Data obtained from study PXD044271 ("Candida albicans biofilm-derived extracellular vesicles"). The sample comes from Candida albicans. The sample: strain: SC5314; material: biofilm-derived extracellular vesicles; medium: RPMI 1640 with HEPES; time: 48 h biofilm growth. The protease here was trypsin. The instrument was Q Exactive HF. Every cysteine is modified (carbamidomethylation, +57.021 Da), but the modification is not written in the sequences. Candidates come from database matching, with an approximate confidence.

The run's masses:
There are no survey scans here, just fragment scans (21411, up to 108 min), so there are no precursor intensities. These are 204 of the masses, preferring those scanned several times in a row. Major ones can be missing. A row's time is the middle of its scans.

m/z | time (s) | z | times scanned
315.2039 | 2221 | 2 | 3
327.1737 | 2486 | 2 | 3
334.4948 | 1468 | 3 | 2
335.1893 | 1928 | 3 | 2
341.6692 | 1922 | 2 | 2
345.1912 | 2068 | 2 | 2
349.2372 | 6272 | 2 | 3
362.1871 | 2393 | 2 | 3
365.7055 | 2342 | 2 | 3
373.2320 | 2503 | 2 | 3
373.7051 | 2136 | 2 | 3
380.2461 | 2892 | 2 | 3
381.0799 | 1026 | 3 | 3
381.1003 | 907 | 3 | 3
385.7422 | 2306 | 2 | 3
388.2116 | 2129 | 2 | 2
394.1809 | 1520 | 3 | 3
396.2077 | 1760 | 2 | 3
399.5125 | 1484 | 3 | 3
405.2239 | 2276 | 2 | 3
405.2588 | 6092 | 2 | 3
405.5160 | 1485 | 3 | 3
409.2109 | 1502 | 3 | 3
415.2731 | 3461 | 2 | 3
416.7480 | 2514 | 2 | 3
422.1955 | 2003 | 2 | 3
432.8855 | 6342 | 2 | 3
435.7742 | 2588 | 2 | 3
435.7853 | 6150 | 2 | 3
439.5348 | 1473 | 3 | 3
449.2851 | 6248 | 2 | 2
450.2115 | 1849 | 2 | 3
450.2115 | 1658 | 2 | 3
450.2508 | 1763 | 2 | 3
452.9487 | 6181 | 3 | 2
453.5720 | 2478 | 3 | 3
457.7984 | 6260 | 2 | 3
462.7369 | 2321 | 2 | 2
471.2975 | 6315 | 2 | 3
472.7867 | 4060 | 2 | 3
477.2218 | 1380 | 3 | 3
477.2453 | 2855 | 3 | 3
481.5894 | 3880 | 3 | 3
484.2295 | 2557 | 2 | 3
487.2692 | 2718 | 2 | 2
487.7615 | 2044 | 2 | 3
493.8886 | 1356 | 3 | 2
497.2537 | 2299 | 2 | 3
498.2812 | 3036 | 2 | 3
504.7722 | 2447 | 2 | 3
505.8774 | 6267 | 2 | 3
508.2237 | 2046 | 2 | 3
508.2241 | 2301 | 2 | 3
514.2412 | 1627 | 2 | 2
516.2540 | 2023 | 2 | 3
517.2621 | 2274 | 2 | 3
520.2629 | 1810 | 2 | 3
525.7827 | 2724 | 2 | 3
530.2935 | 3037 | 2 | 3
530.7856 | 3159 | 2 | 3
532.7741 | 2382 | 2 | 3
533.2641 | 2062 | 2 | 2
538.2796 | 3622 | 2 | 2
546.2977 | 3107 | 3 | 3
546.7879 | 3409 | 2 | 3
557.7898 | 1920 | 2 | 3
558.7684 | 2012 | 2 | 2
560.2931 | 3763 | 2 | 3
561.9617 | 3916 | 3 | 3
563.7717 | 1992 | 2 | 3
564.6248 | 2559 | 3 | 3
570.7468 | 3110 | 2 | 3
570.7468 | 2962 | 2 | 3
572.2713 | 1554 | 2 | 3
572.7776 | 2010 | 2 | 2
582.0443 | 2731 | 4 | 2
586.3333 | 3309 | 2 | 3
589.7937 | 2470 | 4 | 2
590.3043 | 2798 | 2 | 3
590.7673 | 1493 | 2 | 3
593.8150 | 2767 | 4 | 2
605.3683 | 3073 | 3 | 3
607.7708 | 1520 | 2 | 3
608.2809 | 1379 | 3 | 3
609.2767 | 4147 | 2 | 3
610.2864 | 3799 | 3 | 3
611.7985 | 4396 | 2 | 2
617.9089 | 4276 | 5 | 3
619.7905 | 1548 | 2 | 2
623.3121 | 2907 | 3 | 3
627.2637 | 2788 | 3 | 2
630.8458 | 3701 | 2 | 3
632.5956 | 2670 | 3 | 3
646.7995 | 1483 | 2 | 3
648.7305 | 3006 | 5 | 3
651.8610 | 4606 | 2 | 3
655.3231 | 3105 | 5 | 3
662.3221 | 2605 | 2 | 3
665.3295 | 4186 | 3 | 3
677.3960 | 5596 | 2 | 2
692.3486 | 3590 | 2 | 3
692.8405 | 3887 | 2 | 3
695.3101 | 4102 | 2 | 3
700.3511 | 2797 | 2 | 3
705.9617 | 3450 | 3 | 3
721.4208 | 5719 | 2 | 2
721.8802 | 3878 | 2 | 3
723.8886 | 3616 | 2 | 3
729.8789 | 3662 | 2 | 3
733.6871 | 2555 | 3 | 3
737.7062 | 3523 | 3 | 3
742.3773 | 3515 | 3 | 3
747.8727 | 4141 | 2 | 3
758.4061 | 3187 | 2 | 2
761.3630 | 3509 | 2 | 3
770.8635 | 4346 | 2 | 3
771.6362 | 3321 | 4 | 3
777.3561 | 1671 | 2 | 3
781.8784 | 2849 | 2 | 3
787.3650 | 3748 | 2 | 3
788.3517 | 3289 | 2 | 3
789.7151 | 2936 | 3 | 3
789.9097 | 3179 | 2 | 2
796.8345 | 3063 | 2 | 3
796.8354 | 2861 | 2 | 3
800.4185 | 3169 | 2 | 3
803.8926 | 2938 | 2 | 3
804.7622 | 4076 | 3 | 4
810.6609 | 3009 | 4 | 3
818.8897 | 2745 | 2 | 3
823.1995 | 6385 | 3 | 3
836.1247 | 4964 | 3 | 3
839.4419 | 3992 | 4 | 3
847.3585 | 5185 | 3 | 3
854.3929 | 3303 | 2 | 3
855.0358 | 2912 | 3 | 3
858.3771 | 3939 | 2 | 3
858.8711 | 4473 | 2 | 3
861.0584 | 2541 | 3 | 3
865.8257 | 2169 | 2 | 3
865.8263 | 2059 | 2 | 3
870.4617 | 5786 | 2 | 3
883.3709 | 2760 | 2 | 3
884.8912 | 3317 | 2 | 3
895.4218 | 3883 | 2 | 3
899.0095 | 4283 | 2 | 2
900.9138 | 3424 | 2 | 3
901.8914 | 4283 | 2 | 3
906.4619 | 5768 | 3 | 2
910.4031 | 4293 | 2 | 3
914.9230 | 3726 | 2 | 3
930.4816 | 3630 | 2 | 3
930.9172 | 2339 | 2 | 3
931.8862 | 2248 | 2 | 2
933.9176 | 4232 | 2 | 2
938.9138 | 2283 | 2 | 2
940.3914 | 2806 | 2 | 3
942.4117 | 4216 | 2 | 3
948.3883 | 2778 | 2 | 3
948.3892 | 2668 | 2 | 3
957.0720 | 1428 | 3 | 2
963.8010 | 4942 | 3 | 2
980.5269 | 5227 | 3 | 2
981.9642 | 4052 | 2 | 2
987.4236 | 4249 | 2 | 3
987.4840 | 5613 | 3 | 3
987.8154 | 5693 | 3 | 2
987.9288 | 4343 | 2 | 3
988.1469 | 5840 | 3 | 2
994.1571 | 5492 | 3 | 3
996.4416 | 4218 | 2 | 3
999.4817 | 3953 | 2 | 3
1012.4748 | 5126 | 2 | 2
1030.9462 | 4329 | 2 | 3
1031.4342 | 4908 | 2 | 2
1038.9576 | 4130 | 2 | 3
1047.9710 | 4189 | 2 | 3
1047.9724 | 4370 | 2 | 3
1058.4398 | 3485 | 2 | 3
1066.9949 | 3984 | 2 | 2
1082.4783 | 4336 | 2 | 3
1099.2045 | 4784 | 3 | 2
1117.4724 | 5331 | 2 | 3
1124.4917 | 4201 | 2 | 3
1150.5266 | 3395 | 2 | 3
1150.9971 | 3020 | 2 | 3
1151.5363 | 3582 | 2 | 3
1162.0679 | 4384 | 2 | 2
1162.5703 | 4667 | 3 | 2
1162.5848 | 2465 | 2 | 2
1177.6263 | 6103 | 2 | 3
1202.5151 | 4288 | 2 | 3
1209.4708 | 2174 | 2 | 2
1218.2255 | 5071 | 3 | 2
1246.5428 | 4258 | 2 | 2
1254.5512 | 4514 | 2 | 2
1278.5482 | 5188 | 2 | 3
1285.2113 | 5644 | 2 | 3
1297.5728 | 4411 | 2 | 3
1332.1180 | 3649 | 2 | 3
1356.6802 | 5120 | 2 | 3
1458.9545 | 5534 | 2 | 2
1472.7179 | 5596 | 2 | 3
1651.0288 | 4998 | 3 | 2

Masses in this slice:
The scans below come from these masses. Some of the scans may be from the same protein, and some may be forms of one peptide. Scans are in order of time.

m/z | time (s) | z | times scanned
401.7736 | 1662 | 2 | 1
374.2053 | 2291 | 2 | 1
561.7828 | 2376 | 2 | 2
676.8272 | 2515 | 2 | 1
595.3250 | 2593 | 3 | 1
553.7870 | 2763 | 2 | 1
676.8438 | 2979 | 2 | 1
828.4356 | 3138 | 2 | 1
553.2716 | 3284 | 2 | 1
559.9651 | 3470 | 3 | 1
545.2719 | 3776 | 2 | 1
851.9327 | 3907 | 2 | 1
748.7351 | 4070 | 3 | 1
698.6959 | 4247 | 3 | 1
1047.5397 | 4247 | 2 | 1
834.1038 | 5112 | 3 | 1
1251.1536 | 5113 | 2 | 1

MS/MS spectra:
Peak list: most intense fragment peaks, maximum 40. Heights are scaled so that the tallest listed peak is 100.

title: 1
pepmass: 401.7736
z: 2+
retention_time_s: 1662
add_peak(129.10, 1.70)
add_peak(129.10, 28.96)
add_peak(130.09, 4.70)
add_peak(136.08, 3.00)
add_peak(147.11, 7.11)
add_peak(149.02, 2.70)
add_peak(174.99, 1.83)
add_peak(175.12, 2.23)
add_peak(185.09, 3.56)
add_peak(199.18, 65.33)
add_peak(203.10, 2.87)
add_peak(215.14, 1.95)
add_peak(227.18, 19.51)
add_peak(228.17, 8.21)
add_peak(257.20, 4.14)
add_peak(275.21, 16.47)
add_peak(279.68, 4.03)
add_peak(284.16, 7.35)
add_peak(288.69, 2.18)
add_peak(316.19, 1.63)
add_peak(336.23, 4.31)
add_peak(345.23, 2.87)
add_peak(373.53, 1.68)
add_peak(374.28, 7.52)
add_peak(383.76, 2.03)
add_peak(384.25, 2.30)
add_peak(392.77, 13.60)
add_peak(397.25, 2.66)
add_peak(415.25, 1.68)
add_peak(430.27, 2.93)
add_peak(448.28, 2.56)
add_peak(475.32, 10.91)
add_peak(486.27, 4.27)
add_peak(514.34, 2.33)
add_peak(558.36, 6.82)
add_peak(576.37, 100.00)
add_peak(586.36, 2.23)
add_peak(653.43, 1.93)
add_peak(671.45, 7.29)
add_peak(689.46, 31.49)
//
Rank 1: LLTTVKK
Posterior probability: 98%
Alternative assignments: none in contention
Source protein: Pyruvate decarboxylase (PDC11, P83779)
Annotation: 129.10 -> y1-18 | 130.09 -> y1-17 | 147.11 -> y1 | 185.09 -> int. TT-18 | 199.18 -> a2 | 203.10 -> int. TT | 215.14 -> int. LT | 227.18 -> b2 | 228.17 -> int. VK | 257.20 -> y2-18 | 275.21 -> y2 | 279.68 -> y5-18(2+) | 288.69 -> y5(2+) | 316.19 -> int. LTT | 336.23 -> y6-18(2+) | 345.23 -> y6(2+) | 374.28 -> y3 | 392.77 -> precursor-18(2+) | 415.25 -> int. LTTV | 430.27 -> int. TTVK | 475.32 -> y4 | 558.36 -> y5-18 | 576.37 -> y5 | 671.45 -> y6-18 | 689.46 -> y6

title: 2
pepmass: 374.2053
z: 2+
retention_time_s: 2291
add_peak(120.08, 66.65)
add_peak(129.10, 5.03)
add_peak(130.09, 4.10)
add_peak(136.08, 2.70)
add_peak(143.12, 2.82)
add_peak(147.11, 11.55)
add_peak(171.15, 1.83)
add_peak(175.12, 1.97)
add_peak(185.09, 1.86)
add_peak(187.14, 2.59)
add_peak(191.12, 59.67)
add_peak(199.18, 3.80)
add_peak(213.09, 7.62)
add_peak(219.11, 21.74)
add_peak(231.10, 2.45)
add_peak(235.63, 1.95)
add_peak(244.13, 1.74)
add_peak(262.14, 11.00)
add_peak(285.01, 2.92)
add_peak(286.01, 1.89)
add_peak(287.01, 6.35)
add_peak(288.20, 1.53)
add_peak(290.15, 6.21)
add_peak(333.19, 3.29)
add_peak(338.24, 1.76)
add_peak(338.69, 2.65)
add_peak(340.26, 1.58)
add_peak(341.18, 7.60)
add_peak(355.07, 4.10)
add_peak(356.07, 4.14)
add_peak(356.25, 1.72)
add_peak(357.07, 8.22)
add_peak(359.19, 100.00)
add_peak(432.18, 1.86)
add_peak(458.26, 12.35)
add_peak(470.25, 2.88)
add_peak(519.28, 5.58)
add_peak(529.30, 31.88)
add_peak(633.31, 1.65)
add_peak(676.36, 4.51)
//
Rank 1: AFAVPDK
Posterior probability: 99%
Alternative assignments: none in contention
Source protein: Pyruvate decarboxylase (PDC11, P83779)
Annotation: 120.08 -> Imm-F | 129.10 -> y1-18 | 130.09 -> y1-17 | 147.11 -> y1 | 185.09 -> int. PD-28 | 191.12 -> a2 | 213.09 -> int. PD | 219.11 -> b2 | 244.13 -> y2-18 | 262.14 -> y2 | 290.15 -> b3 | 338.69 -> y6(2+) | 341.18 -> y3-18 | 359.19 -> y3 | 458.26 -> y4 | 529.30 -> y5 | 676.36 -> y6

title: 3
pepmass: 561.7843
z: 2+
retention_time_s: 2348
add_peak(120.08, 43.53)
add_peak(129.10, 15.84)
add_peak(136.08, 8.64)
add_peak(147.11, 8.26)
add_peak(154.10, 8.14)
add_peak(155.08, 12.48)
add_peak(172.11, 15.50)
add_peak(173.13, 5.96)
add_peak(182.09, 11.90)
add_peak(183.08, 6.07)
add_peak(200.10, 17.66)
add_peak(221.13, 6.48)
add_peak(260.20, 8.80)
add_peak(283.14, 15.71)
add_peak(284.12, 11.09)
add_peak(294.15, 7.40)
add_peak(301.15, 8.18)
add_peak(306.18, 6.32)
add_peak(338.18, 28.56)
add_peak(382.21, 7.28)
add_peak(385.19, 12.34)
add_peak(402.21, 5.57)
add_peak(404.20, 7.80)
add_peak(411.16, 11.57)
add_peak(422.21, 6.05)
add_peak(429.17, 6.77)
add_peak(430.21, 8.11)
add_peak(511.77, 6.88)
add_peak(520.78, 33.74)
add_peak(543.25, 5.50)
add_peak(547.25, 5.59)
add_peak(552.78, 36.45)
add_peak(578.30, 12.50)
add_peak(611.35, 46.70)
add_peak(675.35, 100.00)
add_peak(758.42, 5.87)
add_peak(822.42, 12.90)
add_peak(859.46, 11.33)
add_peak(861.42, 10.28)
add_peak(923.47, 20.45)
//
Rank 1: QATFPGVQM[+15.9949]K
Posterior probability: 99%
Alternative assignments: none in contention
Source protein: Pyruvate decarboxylase (PDC11, P83779)
Annotation: 120.08 -> Imm-F | 129.10 -> y1-18 | 147.11 -> y1 | 155.08 -> int. PG | 172.11 -> a2 | 182.09 -> b2-18 | 183.08 -> b2-17 | 200.10 -> b2 | 283.14 -> b3-18 | 284.12 -> b3-17 | 294.15 -> y2 | 301.15 -> b3 | 306.18 -> y6-64(2+) | 338.18 -> y6(2+) | 382.21 -> int. PGVQ | 404.20 -> y3-18 | 422.21 -> y3 | 430.21 -> b4-18 | 552.78 -> precursor-18(2+) | 578.30 -> y5 | 611.35 -> y6-64 | 675.35 -> y6 | 758.42 -> y7-64 | 822.42 -> y7 | 859.46 -> y8-64 | 923.47 -> y8

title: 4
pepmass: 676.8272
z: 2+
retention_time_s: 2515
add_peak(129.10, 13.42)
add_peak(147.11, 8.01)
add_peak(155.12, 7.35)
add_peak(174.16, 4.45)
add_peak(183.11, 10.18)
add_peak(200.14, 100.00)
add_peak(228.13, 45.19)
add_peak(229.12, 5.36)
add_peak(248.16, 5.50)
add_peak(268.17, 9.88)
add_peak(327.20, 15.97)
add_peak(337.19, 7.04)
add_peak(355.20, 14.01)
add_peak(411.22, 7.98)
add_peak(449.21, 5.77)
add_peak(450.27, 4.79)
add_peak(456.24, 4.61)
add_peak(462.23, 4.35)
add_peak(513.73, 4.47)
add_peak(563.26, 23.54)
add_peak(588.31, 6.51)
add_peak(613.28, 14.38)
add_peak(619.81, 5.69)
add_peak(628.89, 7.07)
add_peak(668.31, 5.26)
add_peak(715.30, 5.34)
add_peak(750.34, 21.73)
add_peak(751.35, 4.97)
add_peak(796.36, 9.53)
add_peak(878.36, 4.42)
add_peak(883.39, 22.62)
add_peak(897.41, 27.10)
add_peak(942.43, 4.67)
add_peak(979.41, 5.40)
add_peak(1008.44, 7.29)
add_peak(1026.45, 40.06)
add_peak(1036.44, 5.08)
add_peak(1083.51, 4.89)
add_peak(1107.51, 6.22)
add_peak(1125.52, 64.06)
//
Rank 1: NIVEFHSDYTK
Posterior probability: 99%
Alternative assignments: none in contention
Source protein: Pyruvate decarboxylase (PDC11, P83779)
Annotation: 129.10 -> y1-18 | 147.11 -> y1 | 200.14 -> a2 | 228.13 -> b2 | 229.12 -> int. VE | 248.16 -> y2 | 327.20 -> b3 | 411.22 -> y3 | 449.21 -> y7(2+) | 456.24 -> b4 | 513.73 -> y8(2+) | 563.26 -> y9(2+) | 613.28 -> y5 | 619.81 -> y10(2+) | 668.31 -> precursor-17(2+) | 750.34 -> y6 | 897.41 -> y7 | 942.43 -> b8 | 1008.44 -> y8-18 | 1026.45 -> y8 | 1107.51 -> y9-18 | 1125.52 -> y9

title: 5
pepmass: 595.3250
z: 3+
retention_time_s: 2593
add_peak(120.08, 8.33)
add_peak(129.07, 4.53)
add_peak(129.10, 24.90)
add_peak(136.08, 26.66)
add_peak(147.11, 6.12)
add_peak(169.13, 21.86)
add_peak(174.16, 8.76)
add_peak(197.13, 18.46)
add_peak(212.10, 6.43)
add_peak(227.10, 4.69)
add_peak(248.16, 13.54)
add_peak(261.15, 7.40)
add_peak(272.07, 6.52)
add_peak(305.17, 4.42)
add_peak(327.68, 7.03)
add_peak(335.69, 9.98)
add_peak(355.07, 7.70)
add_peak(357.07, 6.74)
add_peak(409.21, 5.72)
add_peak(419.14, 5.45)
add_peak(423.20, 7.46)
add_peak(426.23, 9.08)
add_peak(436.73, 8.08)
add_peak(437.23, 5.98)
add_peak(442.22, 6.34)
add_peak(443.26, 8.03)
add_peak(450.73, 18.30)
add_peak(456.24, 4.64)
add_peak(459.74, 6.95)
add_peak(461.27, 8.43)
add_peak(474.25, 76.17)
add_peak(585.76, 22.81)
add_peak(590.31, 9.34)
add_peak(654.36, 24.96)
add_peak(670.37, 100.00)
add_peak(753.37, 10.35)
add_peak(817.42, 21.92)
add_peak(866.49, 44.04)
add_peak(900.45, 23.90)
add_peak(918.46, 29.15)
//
Rank 1: KSINPNYTPVPVPETK
Posterior probability: 99%
Alternative assignments: none in contention
Source protein: Pyruvate decarboxylase (PDC11, P83779)
Annotation: 129.10 -> y1-18 | 136.08 -> Imm-Y | 147.11 -> y1 | 169.13 -> int. PV-28 | 197.13 -> int. PV | 212.10 -> int. NP | 227.10 -> int. PE | 248.16 -> y2 | 327.68 -> b6(2+) | 335.69 -> y6(2+) | 409.21 -> b7(2+) | 426.23 -> b4-17 | 443.26 -> b4 | 450.73 -> b8-18(2+) | 456.24 -> y4-18 | 459.74 -> b8(2+) | 474.25 -> y4 | 654.36 -> b6 | 670.37 -> y6 | 817.42 -> b7 | 866.49 -> y8 | 900.45 -> b8-18 | 918.46 -> b8

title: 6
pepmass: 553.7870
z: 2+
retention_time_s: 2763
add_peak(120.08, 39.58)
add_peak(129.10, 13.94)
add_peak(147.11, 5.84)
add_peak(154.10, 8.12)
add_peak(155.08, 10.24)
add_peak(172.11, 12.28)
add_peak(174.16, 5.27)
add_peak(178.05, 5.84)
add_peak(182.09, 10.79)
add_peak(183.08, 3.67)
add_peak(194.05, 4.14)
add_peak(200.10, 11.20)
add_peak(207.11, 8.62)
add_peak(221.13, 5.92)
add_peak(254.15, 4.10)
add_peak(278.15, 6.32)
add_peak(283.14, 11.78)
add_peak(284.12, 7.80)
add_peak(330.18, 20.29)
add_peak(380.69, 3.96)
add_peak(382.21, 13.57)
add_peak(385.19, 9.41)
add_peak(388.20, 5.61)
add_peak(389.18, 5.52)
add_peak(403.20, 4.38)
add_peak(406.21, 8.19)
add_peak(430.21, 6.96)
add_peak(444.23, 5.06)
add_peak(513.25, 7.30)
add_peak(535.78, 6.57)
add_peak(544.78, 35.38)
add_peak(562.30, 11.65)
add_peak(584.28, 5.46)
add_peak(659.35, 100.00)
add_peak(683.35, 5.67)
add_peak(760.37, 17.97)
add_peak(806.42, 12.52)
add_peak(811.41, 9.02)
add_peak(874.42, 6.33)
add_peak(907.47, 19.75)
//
Against scan 3, this peptide measures about 15.99 Da lighter. Shared peaks include scan 3's b2 and y1. Shifted by that mass, divided by the ion's charge: scan 3's y2 to 278.15, y3 to 406.21, y5 to 562.30, y6 to 659.35, y6(2+) to 330.18.
Rank 1: QATFPGVQMK
Posterior probability: 99%
Alternative assignments: none in contention
Source protein: Pyruvate decarboxylase (PDC11, P83779)
Annotation: 120.08 -> Imm-F | 129.10 -> y1-18 | 147.11 -> y1 | 155.08 -> int. PG | 172.11 -> a2 | 182.09 -> b2-18 | 183.08 -> b2-17 | 200.10 -> b2 | 254.15 -> int. PGV | 278.15 -> y2 | 283.14 -> b3-18 | 284.12 -> b3-17 | 330.18 -> y6(2+) | 382.21 -> int. PGVQ | 388.20 -> y3-18 | 389.18 -> y3-17 | 403.20 -> int. TFPG | 406.21 -> y3 | 430.21 -> b4-18 | 513.25 -> int. PGVQM | 544.78 -> precursor-18(2+) | 562.30 -> y5 | 584.28 -> b6-18 | 659.35 -> y6 | 683.35 -> b7-18 | 806.42 -> y7 | 811.41 -> b8-18 | 907.47 -> y8

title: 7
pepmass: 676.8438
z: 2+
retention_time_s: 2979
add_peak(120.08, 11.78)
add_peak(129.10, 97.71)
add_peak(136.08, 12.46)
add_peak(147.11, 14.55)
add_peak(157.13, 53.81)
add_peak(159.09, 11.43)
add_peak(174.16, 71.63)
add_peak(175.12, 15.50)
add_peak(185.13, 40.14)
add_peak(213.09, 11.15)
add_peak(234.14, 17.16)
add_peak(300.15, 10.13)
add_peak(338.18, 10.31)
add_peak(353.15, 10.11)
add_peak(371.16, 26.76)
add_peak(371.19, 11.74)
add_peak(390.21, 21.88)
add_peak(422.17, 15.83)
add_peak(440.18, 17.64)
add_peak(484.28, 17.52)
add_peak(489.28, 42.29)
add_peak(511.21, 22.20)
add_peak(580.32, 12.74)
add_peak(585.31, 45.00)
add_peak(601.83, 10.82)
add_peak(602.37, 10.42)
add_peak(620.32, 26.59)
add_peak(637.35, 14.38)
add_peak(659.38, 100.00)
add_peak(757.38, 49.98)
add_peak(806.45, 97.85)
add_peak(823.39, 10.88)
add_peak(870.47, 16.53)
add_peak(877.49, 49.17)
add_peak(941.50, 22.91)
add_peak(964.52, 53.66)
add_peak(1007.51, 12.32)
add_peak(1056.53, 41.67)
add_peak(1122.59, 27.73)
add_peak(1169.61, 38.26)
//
Rank 1: ETGTSAFGIVQSR
Posterior probability: 99%
Alternative assignments: none in contention
Source protein: Pyruvate decarboxylase (PDC11, P83779)
Annotation: 120.08 -> Imm-F | 175.12 -> y1 | 213.09 -> b2-18 | 371.16 -> b4-18 | 390.21 -> y3 | 489.28 -> y4 | 602.37 -> y5 | 659.38 -> y6 | 806.45 -> y7 | 877.49 -> y8 | 964.52 -> y9 | 1122.59 -> y11

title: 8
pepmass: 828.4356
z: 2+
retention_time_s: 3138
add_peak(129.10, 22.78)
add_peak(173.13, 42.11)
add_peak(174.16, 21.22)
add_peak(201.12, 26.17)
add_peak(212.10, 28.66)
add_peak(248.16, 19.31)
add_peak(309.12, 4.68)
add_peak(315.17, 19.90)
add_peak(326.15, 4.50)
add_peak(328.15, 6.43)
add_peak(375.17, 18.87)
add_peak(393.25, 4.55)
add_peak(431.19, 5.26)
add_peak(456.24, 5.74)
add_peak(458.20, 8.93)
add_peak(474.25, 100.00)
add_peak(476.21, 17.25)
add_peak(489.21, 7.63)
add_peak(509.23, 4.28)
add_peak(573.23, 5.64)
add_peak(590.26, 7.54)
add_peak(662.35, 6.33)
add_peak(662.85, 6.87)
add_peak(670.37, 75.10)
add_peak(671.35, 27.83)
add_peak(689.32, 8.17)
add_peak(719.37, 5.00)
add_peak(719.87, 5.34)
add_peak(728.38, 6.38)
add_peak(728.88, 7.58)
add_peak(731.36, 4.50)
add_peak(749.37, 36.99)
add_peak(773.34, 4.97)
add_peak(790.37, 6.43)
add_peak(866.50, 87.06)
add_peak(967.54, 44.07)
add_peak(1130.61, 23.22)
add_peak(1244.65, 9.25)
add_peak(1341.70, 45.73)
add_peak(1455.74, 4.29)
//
Relative to scan 5, the neutral mass is about 128.10 Da lighter. The peaks in common include that scan's y2, y4, y6 and y8. Moved by the same mass: that scan's b4 to 315.17 (b3 here), b7 to 689.32 (b6 here), b8 to 790.37 (b7 here).
Rank 1: SINPNYTPVPVPETK
Posterior probability: 99%
Alternative assignments: none in contention
Source protein: Pyruvate decarboxylase (PDC11, P83779)
Annotation: 129.10 -> y1-18 | 173.13 -> a2 | 201.12 -> b2 | 212.10 -> int. NP | 248.16 -> y2 | 315.17 -> b3 | 326.15 -> int. NPN | 328.15 -> int. PET | 375.17 -> int. PNY | 393.25 -> int. PVPV | 456.24 -> y4-18 | 474.25 -> y4 | 476.21 -> int. PNYT | 489.21 -> int. NPNY | 509.23 -> b5-17 | 662.35 -> y12-18(2+) | 662.85 -> y12-18(2+) isotope | 670.37 -> y6 | 671.35 -> y12(2+) | 689.32 -> b6 | 719.37 -> y13-18(2+) | 719.87 -> y13-17(2+) | 728.38 -> y13(2+) | 728.88 -> y13(2+) isotope | 773.34 -> b7-17 | 790.37 -> b7 | 866.50 -> y8 | 967.54 -> y9 | 1130.61 -> y10 | 1244.65 -> y11 | 1341.70 -> y12 | 1455.74 -> y13

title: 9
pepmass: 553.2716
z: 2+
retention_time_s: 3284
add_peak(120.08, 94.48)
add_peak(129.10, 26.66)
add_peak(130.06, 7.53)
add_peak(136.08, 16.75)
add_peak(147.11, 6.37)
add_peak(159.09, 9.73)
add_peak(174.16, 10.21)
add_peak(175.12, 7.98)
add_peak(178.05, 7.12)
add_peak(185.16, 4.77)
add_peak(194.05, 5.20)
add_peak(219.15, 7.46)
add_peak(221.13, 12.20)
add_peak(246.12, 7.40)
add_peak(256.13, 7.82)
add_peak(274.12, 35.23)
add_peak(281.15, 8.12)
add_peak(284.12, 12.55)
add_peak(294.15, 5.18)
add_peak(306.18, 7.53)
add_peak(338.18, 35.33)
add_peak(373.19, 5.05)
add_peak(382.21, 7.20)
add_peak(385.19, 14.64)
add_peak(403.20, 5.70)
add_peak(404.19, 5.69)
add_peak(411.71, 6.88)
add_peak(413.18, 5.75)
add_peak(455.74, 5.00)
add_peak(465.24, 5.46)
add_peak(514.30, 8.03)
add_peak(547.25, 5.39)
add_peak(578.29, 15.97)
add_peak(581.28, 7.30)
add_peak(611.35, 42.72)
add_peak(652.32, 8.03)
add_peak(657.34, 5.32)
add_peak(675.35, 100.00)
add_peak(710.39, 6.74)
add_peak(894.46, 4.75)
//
Against scan 3, this peptide measures about 17.03 Da lighter. Recurring here: that scan's y1, y2, y5, y6 and y6(2+). Moved by the same mass: that scan's b3 to 284.12.
Rank 1: [-17.0265]-QATFPGVQM[+15.9949]K
Posterior probability: 99%
Alternative assignments: none in contention
Source protein: Pyruvate decarboxylase (PDC11, P83779)
Annotation: 120.08 -> Imm-F | 129.10 -> y1-18 | 147.11 -> y1 | 256.13 -> a3 | 284.12 -> b3 | 294.15 -> y2 | 306.18 -> y6-64(2+) | 338.18 -> y6(2+) | 382.21 -> int. PGVQ | 403.20 -> y7-17(2+) | 404.19 -> y3-18 | 411.71 -> y7(2+) | 413.18 -> b4-18 | 514.30 -> y5-64 | 578.29 -> y5 | 611.35 -> y6-64 | 675.35 -> y6

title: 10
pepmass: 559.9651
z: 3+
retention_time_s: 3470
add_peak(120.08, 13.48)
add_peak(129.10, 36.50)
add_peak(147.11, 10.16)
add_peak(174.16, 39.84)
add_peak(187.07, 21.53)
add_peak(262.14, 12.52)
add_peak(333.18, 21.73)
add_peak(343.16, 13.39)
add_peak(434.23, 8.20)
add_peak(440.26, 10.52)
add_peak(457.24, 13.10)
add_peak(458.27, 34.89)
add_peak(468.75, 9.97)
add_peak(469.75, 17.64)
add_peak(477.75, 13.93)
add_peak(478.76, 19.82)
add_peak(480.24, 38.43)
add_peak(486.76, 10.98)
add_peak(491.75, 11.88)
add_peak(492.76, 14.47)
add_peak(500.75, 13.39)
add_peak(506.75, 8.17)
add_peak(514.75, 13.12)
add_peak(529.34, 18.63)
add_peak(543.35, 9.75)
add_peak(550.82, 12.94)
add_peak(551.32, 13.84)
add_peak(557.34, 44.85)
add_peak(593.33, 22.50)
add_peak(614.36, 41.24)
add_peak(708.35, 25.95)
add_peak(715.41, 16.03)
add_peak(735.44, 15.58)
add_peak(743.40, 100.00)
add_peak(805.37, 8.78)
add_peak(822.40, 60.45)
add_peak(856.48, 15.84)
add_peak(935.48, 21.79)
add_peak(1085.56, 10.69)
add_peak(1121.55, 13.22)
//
Rank 1: RISTVGELNDLFADK
Posterior probability: 99%
Alternative assignments: none in contention
Source protein: Pyruvate decarboxylase (PDC11, P83779)
Annotation: 120.08 -> Imm-F | 129.10 -> y1-18 | 147.11 -> y1 | 187.07 -> int. GE | 262.14 -> y2 | 333.18 -> y3 | 343.16 -> int. LND | 440.26 -> b4-18 | 458.27 -> b4 | 480.24 -> y4 | 529.34 -> a5 | 557.34 -> b5 | 593.33 -> y5 | 614.36 -> b6 | 708.35 -> y6 | 715.41 -> a7 | 743.40 -> b7 | 805.37 -> y7-17 | 822.40 -> y7 | 856.48 -> b8 | 935.48 -> y8 | 1085.56 -> b10 | 1121.55 -> y10

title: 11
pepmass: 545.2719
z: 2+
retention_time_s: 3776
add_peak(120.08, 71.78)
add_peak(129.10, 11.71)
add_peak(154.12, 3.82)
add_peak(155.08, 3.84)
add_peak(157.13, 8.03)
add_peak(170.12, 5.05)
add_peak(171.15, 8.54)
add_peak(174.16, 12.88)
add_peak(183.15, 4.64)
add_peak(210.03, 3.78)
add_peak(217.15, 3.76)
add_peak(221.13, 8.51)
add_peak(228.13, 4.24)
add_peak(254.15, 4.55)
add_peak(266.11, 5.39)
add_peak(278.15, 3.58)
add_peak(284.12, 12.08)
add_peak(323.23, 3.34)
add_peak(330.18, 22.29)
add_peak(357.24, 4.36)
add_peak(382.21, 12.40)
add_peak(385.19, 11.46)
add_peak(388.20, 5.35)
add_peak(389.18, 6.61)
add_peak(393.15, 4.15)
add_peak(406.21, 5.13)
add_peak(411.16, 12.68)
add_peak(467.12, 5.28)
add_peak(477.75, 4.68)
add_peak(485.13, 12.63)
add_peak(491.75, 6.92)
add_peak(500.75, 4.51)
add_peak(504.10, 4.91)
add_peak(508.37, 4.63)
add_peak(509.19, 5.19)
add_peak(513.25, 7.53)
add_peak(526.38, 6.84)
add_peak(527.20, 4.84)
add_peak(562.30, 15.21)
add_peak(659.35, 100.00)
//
Compared with scan 9, the neutral mass is about 16.00 Da lighter. Shared peaks include that scan's b3. Shifted by that mass, divided by the ion's charge: scan 9's y2 to 278.15, y5 to 562.30, y6 to 659.35, y6(2+) to 330.18.
Rank 1: [-17.0265]-QATFPGVQMK
Posterior probability: 98%
Alternative assignments: none in contention
Source protein: Pyruvate decarboxylase (PDC11, P83779)
Annotation: 120.08 -> Imm-F | 129.10 -> y1-18 | 155.08 -> a2 | 228.13 -> int. VQ | 254.15 -> int. PGV | 266.11 -> b3-18 | 278.15 -> y2 | 284.12 -> b3 | 330.18 -> y6(2+) | 382.21 -> int. PGVQ | 388.20 -> y3-18 | 389.18 -> y3-17 | 406.21 -> y3 | 513.25 -> int. PGVQM | 562.30 -> y5 | 659.35 -> y6

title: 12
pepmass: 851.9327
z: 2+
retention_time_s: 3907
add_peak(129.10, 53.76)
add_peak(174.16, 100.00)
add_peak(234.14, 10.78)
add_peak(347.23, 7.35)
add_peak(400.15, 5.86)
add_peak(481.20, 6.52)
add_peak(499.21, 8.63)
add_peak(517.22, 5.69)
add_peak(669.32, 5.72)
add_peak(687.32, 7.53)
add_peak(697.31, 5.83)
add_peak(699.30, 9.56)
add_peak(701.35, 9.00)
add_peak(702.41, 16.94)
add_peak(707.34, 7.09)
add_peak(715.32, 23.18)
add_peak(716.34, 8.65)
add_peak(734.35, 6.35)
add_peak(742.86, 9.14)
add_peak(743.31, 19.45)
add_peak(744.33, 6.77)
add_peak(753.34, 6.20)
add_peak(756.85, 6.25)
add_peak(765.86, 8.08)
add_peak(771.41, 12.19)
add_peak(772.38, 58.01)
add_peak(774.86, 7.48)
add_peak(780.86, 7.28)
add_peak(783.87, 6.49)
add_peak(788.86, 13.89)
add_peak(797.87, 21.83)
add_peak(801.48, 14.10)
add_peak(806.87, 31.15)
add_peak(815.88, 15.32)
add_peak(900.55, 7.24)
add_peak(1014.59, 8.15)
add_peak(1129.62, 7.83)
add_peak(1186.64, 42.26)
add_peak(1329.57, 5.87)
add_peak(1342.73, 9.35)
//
Rank 1: SDGTGVGDNVVNQLLSK
Posterior probability: 99%
Alternative assignments: none in contention
Source protein: Vesicular-fusion protein SEC18 (SEC18, P34732)
Annotation: 129.10 -> y1-18 | 234.14 -> y2 | 347.23 -> y3 | 400.15 -> b5-18 | 499.21 -> b6-18 | 517.22 -> b6 | 702.41 -> y6 | 801.48 -> y7 | 900.55 -> y8 | 1014.59 -> y9 | 1129.62 -> y10 | 1186.64 -> y11 | 1342.73 -> y13

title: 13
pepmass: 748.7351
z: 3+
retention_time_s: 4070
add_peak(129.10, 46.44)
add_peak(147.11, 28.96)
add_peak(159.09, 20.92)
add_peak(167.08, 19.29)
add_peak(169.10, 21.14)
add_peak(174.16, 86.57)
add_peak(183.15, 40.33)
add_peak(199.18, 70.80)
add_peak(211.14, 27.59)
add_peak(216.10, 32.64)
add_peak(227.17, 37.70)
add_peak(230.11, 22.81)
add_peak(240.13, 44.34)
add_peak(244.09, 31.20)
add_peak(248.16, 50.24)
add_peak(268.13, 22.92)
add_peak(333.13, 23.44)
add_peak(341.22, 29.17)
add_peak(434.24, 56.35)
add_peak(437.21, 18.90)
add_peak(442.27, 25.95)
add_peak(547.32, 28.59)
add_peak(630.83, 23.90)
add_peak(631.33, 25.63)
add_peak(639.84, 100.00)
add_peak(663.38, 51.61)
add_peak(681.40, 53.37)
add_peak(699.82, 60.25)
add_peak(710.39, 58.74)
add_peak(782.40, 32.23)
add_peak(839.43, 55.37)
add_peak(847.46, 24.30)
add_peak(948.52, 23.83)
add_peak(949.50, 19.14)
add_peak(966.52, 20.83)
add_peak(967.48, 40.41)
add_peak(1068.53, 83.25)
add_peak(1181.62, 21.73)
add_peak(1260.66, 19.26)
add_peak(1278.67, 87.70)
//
Rank 1: LINTPAAPSTPLTQEYLWTK
Posterior probability: 99%
Alternative assignments: none in contention
Source protein: Pyruvate decarboxylase (PDC11, P83779)
Annotation: 129.10 -> y1-18 | 147.11 -> y1 | 159.09 -> Imm-W | 169.10 -> int. PA | 183.15 -> int. PL-28 | 199.18 -> a2 | 211.14 -> int. PL | 216.10 -> int. NT | 227.17 -> b2 | 230.11 -> int. TQ | 240.13 -> int. PAA | 248.16 -> y2 | 341.22 -> b3 | 434.24 -> y3 | 442.27 -> b4 | 547.32 -> y4 | 630.83 -> y10-18(2+) | 631.33 -> y10-18(2+) isotope | 639.84 -> y10(2+) | 663.38 -> b7-18 | 681.40 -> b7 | 710.39 -> y5 | 782.40 -> y13(2+) | 839.43 -> y6 | 847.46 -> b9-18 | 948.52 -> b10-18 | 949.50 -> b10-17 | 966.52 -> b10 | 967.48 -> y7 | 1068.53 -> y8 | 1181.62 -> y9 | 1260.66 -> y10-18 | 1278.67 -> y10

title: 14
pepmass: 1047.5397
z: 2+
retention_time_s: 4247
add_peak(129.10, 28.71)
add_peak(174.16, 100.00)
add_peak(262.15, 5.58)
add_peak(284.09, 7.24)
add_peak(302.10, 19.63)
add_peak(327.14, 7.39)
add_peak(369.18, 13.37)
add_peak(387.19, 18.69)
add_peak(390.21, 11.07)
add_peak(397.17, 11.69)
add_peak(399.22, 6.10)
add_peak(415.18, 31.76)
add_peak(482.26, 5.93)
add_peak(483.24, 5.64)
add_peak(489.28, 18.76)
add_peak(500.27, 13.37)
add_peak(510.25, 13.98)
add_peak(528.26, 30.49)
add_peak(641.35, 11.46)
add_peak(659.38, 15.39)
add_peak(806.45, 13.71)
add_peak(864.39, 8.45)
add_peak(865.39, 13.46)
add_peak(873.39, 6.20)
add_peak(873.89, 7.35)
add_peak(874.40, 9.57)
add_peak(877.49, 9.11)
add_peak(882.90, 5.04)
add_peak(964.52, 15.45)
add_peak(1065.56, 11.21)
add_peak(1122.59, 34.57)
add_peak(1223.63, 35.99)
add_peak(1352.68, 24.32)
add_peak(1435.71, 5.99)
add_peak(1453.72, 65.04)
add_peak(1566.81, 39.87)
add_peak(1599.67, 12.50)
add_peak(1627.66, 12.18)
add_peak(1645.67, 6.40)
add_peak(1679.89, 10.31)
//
Compared with scan 7, this peptide measures about 741.39 Da heavier. The peaks in common include scan 7's y3, y4, y6, y7, y8, y9 and y11.
Rank 1: EGDIIITETGTSAFGIVQSR
Posterior probability: 99%
Alternative assignments: none in contention
Source protein: Pyruvate decarboxylase (PDC11, P83779)
Annotation: 262.15 -> y2 | 284.09 -> b3-18 | 302.10 -> b3 | 387.19 -> a4 | 390.21 -> y3 | 397.17 -> b4-18 | 399.22 -> int. GDII | 415.18 -> b4 | 489.28 -> y4 | 500.27 -> a5 | 510.25 -> b5-18 | 528.26 -> b5 | 641.35 -> b6 | 659.38 -> y6 | 806.45 -> y7 | 877.49 -> y8 | 964.52 -> y9 | 1065.56 -> y10 | 1122.59 -> y11 | 1223.63 -> y12 | 1352.68 -> y13 | 1453.72 -> y14 | 1566.81 -> y15 | 1679.89 -> y16

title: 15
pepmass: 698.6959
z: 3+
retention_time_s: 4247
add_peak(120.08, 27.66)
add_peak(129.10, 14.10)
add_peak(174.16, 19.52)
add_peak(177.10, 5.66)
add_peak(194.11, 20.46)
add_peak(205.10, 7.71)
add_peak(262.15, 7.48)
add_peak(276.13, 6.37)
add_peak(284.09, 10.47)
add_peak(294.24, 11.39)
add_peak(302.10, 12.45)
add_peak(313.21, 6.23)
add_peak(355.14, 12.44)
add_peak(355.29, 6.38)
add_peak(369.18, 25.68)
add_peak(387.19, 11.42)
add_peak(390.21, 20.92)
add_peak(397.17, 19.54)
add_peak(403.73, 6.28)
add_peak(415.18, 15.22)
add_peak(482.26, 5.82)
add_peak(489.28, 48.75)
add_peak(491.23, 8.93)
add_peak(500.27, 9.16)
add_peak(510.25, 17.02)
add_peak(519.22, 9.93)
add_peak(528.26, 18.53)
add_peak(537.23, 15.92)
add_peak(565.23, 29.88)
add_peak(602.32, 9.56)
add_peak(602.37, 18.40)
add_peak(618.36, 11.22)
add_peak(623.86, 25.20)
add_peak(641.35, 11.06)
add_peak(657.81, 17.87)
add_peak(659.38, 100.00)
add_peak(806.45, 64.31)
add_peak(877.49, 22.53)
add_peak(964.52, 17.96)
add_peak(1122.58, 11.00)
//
Same neutral mass as scan 14, at another charge and at about the same time. The peaks in common include scan 14's y2, y3, y4, y6, y7, y8, y9 and y11.
Rank 1: EGDIIITETGTSAFGIVQSR
Posterior probability: 99%
Alternative assignments: none in contention
Source protein: Pyruvate decarboxylase (PDC11, P83779)
Annotation: 120.08 -> Imm-F | 177.10 -> int. FG-28 | 205.10 -> int. FG | 262.15 -> y2 | 276.13 -> int. AFG | 284.09 -> b3-18 | 302.10 -> b3 | 387.19 -> a4 | 390.21 -> y3 | 397.17 -> b4-18 | 403.73 -> y7(2+) | 415.18 -> b4 | 489.28 -> y4 | 500.27 -> a5 | 510.25 -> b5-18 | 528.26 -> b5 | 602.37 -> y5 | 641.35 -> b6 | 659.38 -> y6 | 806.45 -> y7 | 877.49 -> y8 | 964.52 -> y9 | 1122.58 -> y11

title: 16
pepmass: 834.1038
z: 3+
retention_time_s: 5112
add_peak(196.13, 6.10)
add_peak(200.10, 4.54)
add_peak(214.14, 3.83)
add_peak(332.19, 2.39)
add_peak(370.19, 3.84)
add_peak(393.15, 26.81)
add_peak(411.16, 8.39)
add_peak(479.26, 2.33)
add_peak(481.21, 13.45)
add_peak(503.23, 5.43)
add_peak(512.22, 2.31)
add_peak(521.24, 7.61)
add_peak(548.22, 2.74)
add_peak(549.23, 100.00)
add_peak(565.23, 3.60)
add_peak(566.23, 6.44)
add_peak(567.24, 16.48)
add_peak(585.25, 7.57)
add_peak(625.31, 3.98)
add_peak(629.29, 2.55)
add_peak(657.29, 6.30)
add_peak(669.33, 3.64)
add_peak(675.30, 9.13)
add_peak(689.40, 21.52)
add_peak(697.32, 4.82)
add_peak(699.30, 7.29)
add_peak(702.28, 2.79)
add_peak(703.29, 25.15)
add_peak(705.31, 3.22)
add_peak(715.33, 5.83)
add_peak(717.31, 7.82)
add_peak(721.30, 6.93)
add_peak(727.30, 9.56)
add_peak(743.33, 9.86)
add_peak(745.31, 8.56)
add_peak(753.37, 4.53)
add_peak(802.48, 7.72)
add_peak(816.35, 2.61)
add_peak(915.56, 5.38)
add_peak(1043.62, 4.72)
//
Rank 1: AQYNDIQPWNNLQLLPLFNAK
Posterior probability: 90%
Alternative assignments: none in contention
Source protein: Pyruvate decarboxylase (PDC11, P83779)
Annotation: 200.10 -> b2 | 332.19 -> y3 | 479.26 -> y4 | 689.40 -> y6 | 705.31 -> b6 | 802.48 -> y7 | 816.35 -> b7-17 | 915.56 -> y8 | 1043.62 -> y9

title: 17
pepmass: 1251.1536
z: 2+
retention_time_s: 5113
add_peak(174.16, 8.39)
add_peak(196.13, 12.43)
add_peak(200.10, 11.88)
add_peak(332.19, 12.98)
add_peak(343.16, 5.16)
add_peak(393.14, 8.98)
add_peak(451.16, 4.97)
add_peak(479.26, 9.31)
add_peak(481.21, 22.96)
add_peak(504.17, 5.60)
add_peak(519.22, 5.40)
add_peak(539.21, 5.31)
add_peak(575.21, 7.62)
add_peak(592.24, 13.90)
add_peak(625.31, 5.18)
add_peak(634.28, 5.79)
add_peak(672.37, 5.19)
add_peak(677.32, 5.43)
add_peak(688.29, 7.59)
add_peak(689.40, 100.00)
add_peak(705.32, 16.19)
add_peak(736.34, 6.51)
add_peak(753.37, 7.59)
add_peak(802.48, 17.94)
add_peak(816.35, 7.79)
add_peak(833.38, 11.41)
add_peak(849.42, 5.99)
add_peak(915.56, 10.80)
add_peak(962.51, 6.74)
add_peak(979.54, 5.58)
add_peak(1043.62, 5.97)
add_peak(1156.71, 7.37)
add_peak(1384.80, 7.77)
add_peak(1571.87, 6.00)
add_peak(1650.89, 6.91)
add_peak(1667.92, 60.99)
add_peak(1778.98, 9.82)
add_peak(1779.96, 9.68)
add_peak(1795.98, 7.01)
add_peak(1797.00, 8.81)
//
Rank 1: AQYNDIQPWNNLQLLPLFNAK as its M+1 isotope
Posterior probability: 99%
Alternative assignments: none in contention
Source protein: Pyruvate decarboxylase (PDC11, P83779)
Annotation: 200.10 -> b2 | 332.19 -> y3 | 343.16 -> int. NDI | 479.26 -> y4 | 575.21 -> b5-17 | 592.24 -> b5 | 625.31 -> int. PWNNL | 672.37 -> y6-17 | 677.32 -> a6 | 688.29 -> b6-17 | 689.40 -> y6 | 705.32 -> b6 | 753.37 -> int. PWNNLQ | 802.48 -> y7 | 816.35 -> b7-17 | 833.38 -> b7 | 915.56 -> y8 | 1043.62 -> y9 | 1156.71 -> y10 | 1384.80 -> y12 | 1650.89 -> y14-17 | 1667.92 -> y14 | 1795.98 -> y15

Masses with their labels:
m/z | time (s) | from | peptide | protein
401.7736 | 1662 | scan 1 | LLTTVKK | PDC11
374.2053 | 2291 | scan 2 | AFAVPDK | PDC11
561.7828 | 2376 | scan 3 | QATFPGVQM[+15.9949]K | PDC11
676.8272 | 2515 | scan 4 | NIVEFHSDYTK | PDC11
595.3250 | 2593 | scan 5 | KSINPNYTPVPVPETK | PDC11
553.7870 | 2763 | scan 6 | QATFPGVQMK | PDC11
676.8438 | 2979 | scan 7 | ETGTSAFGIVQSR | PDC11
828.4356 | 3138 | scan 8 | SINPNYTPVPVPETK | PDC11
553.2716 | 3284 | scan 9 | [-17.0265]-QATFPGVQM[+15.9949]K | PDC11
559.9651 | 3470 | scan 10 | RISTVGELNDLFADK | PDC11
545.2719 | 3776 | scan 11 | [-17.0265]-QATFPGVQMK | PDC11
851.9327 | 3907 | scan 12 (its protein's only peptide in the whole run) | SDGTGVGDNVVNQLLSK | SEC18 (rests on one peptide)
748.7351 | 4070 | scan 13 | LINTPAAPSTPLTQEYLWTK | PDC11
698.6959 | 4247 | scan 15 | EGDIIITETGTSAFGIVQSR | PDC11
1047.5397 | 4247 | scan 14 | EGDIIITETGTSAFGIVQSR | PDC11
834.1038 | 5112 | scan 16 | AQYNDIQPWNNLQLLPLFNAK | PDC11
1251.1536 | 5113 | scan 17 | AQYNDIQPWNNLQLLPLFNAK as its M+1 isotope | PDC11

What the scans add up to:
- Scans 1, 2, 3, 4, 5, 6, 7, 8, 9, 10, 11, 13, 14, 15, 16 and 17: 11 peptides of Pyruvate decarboxylase (PDC11, P83779). These scans cover residues 307-317, 320-329, 335-376, 383-402, 489-509 and 515-536 of its 567 residues.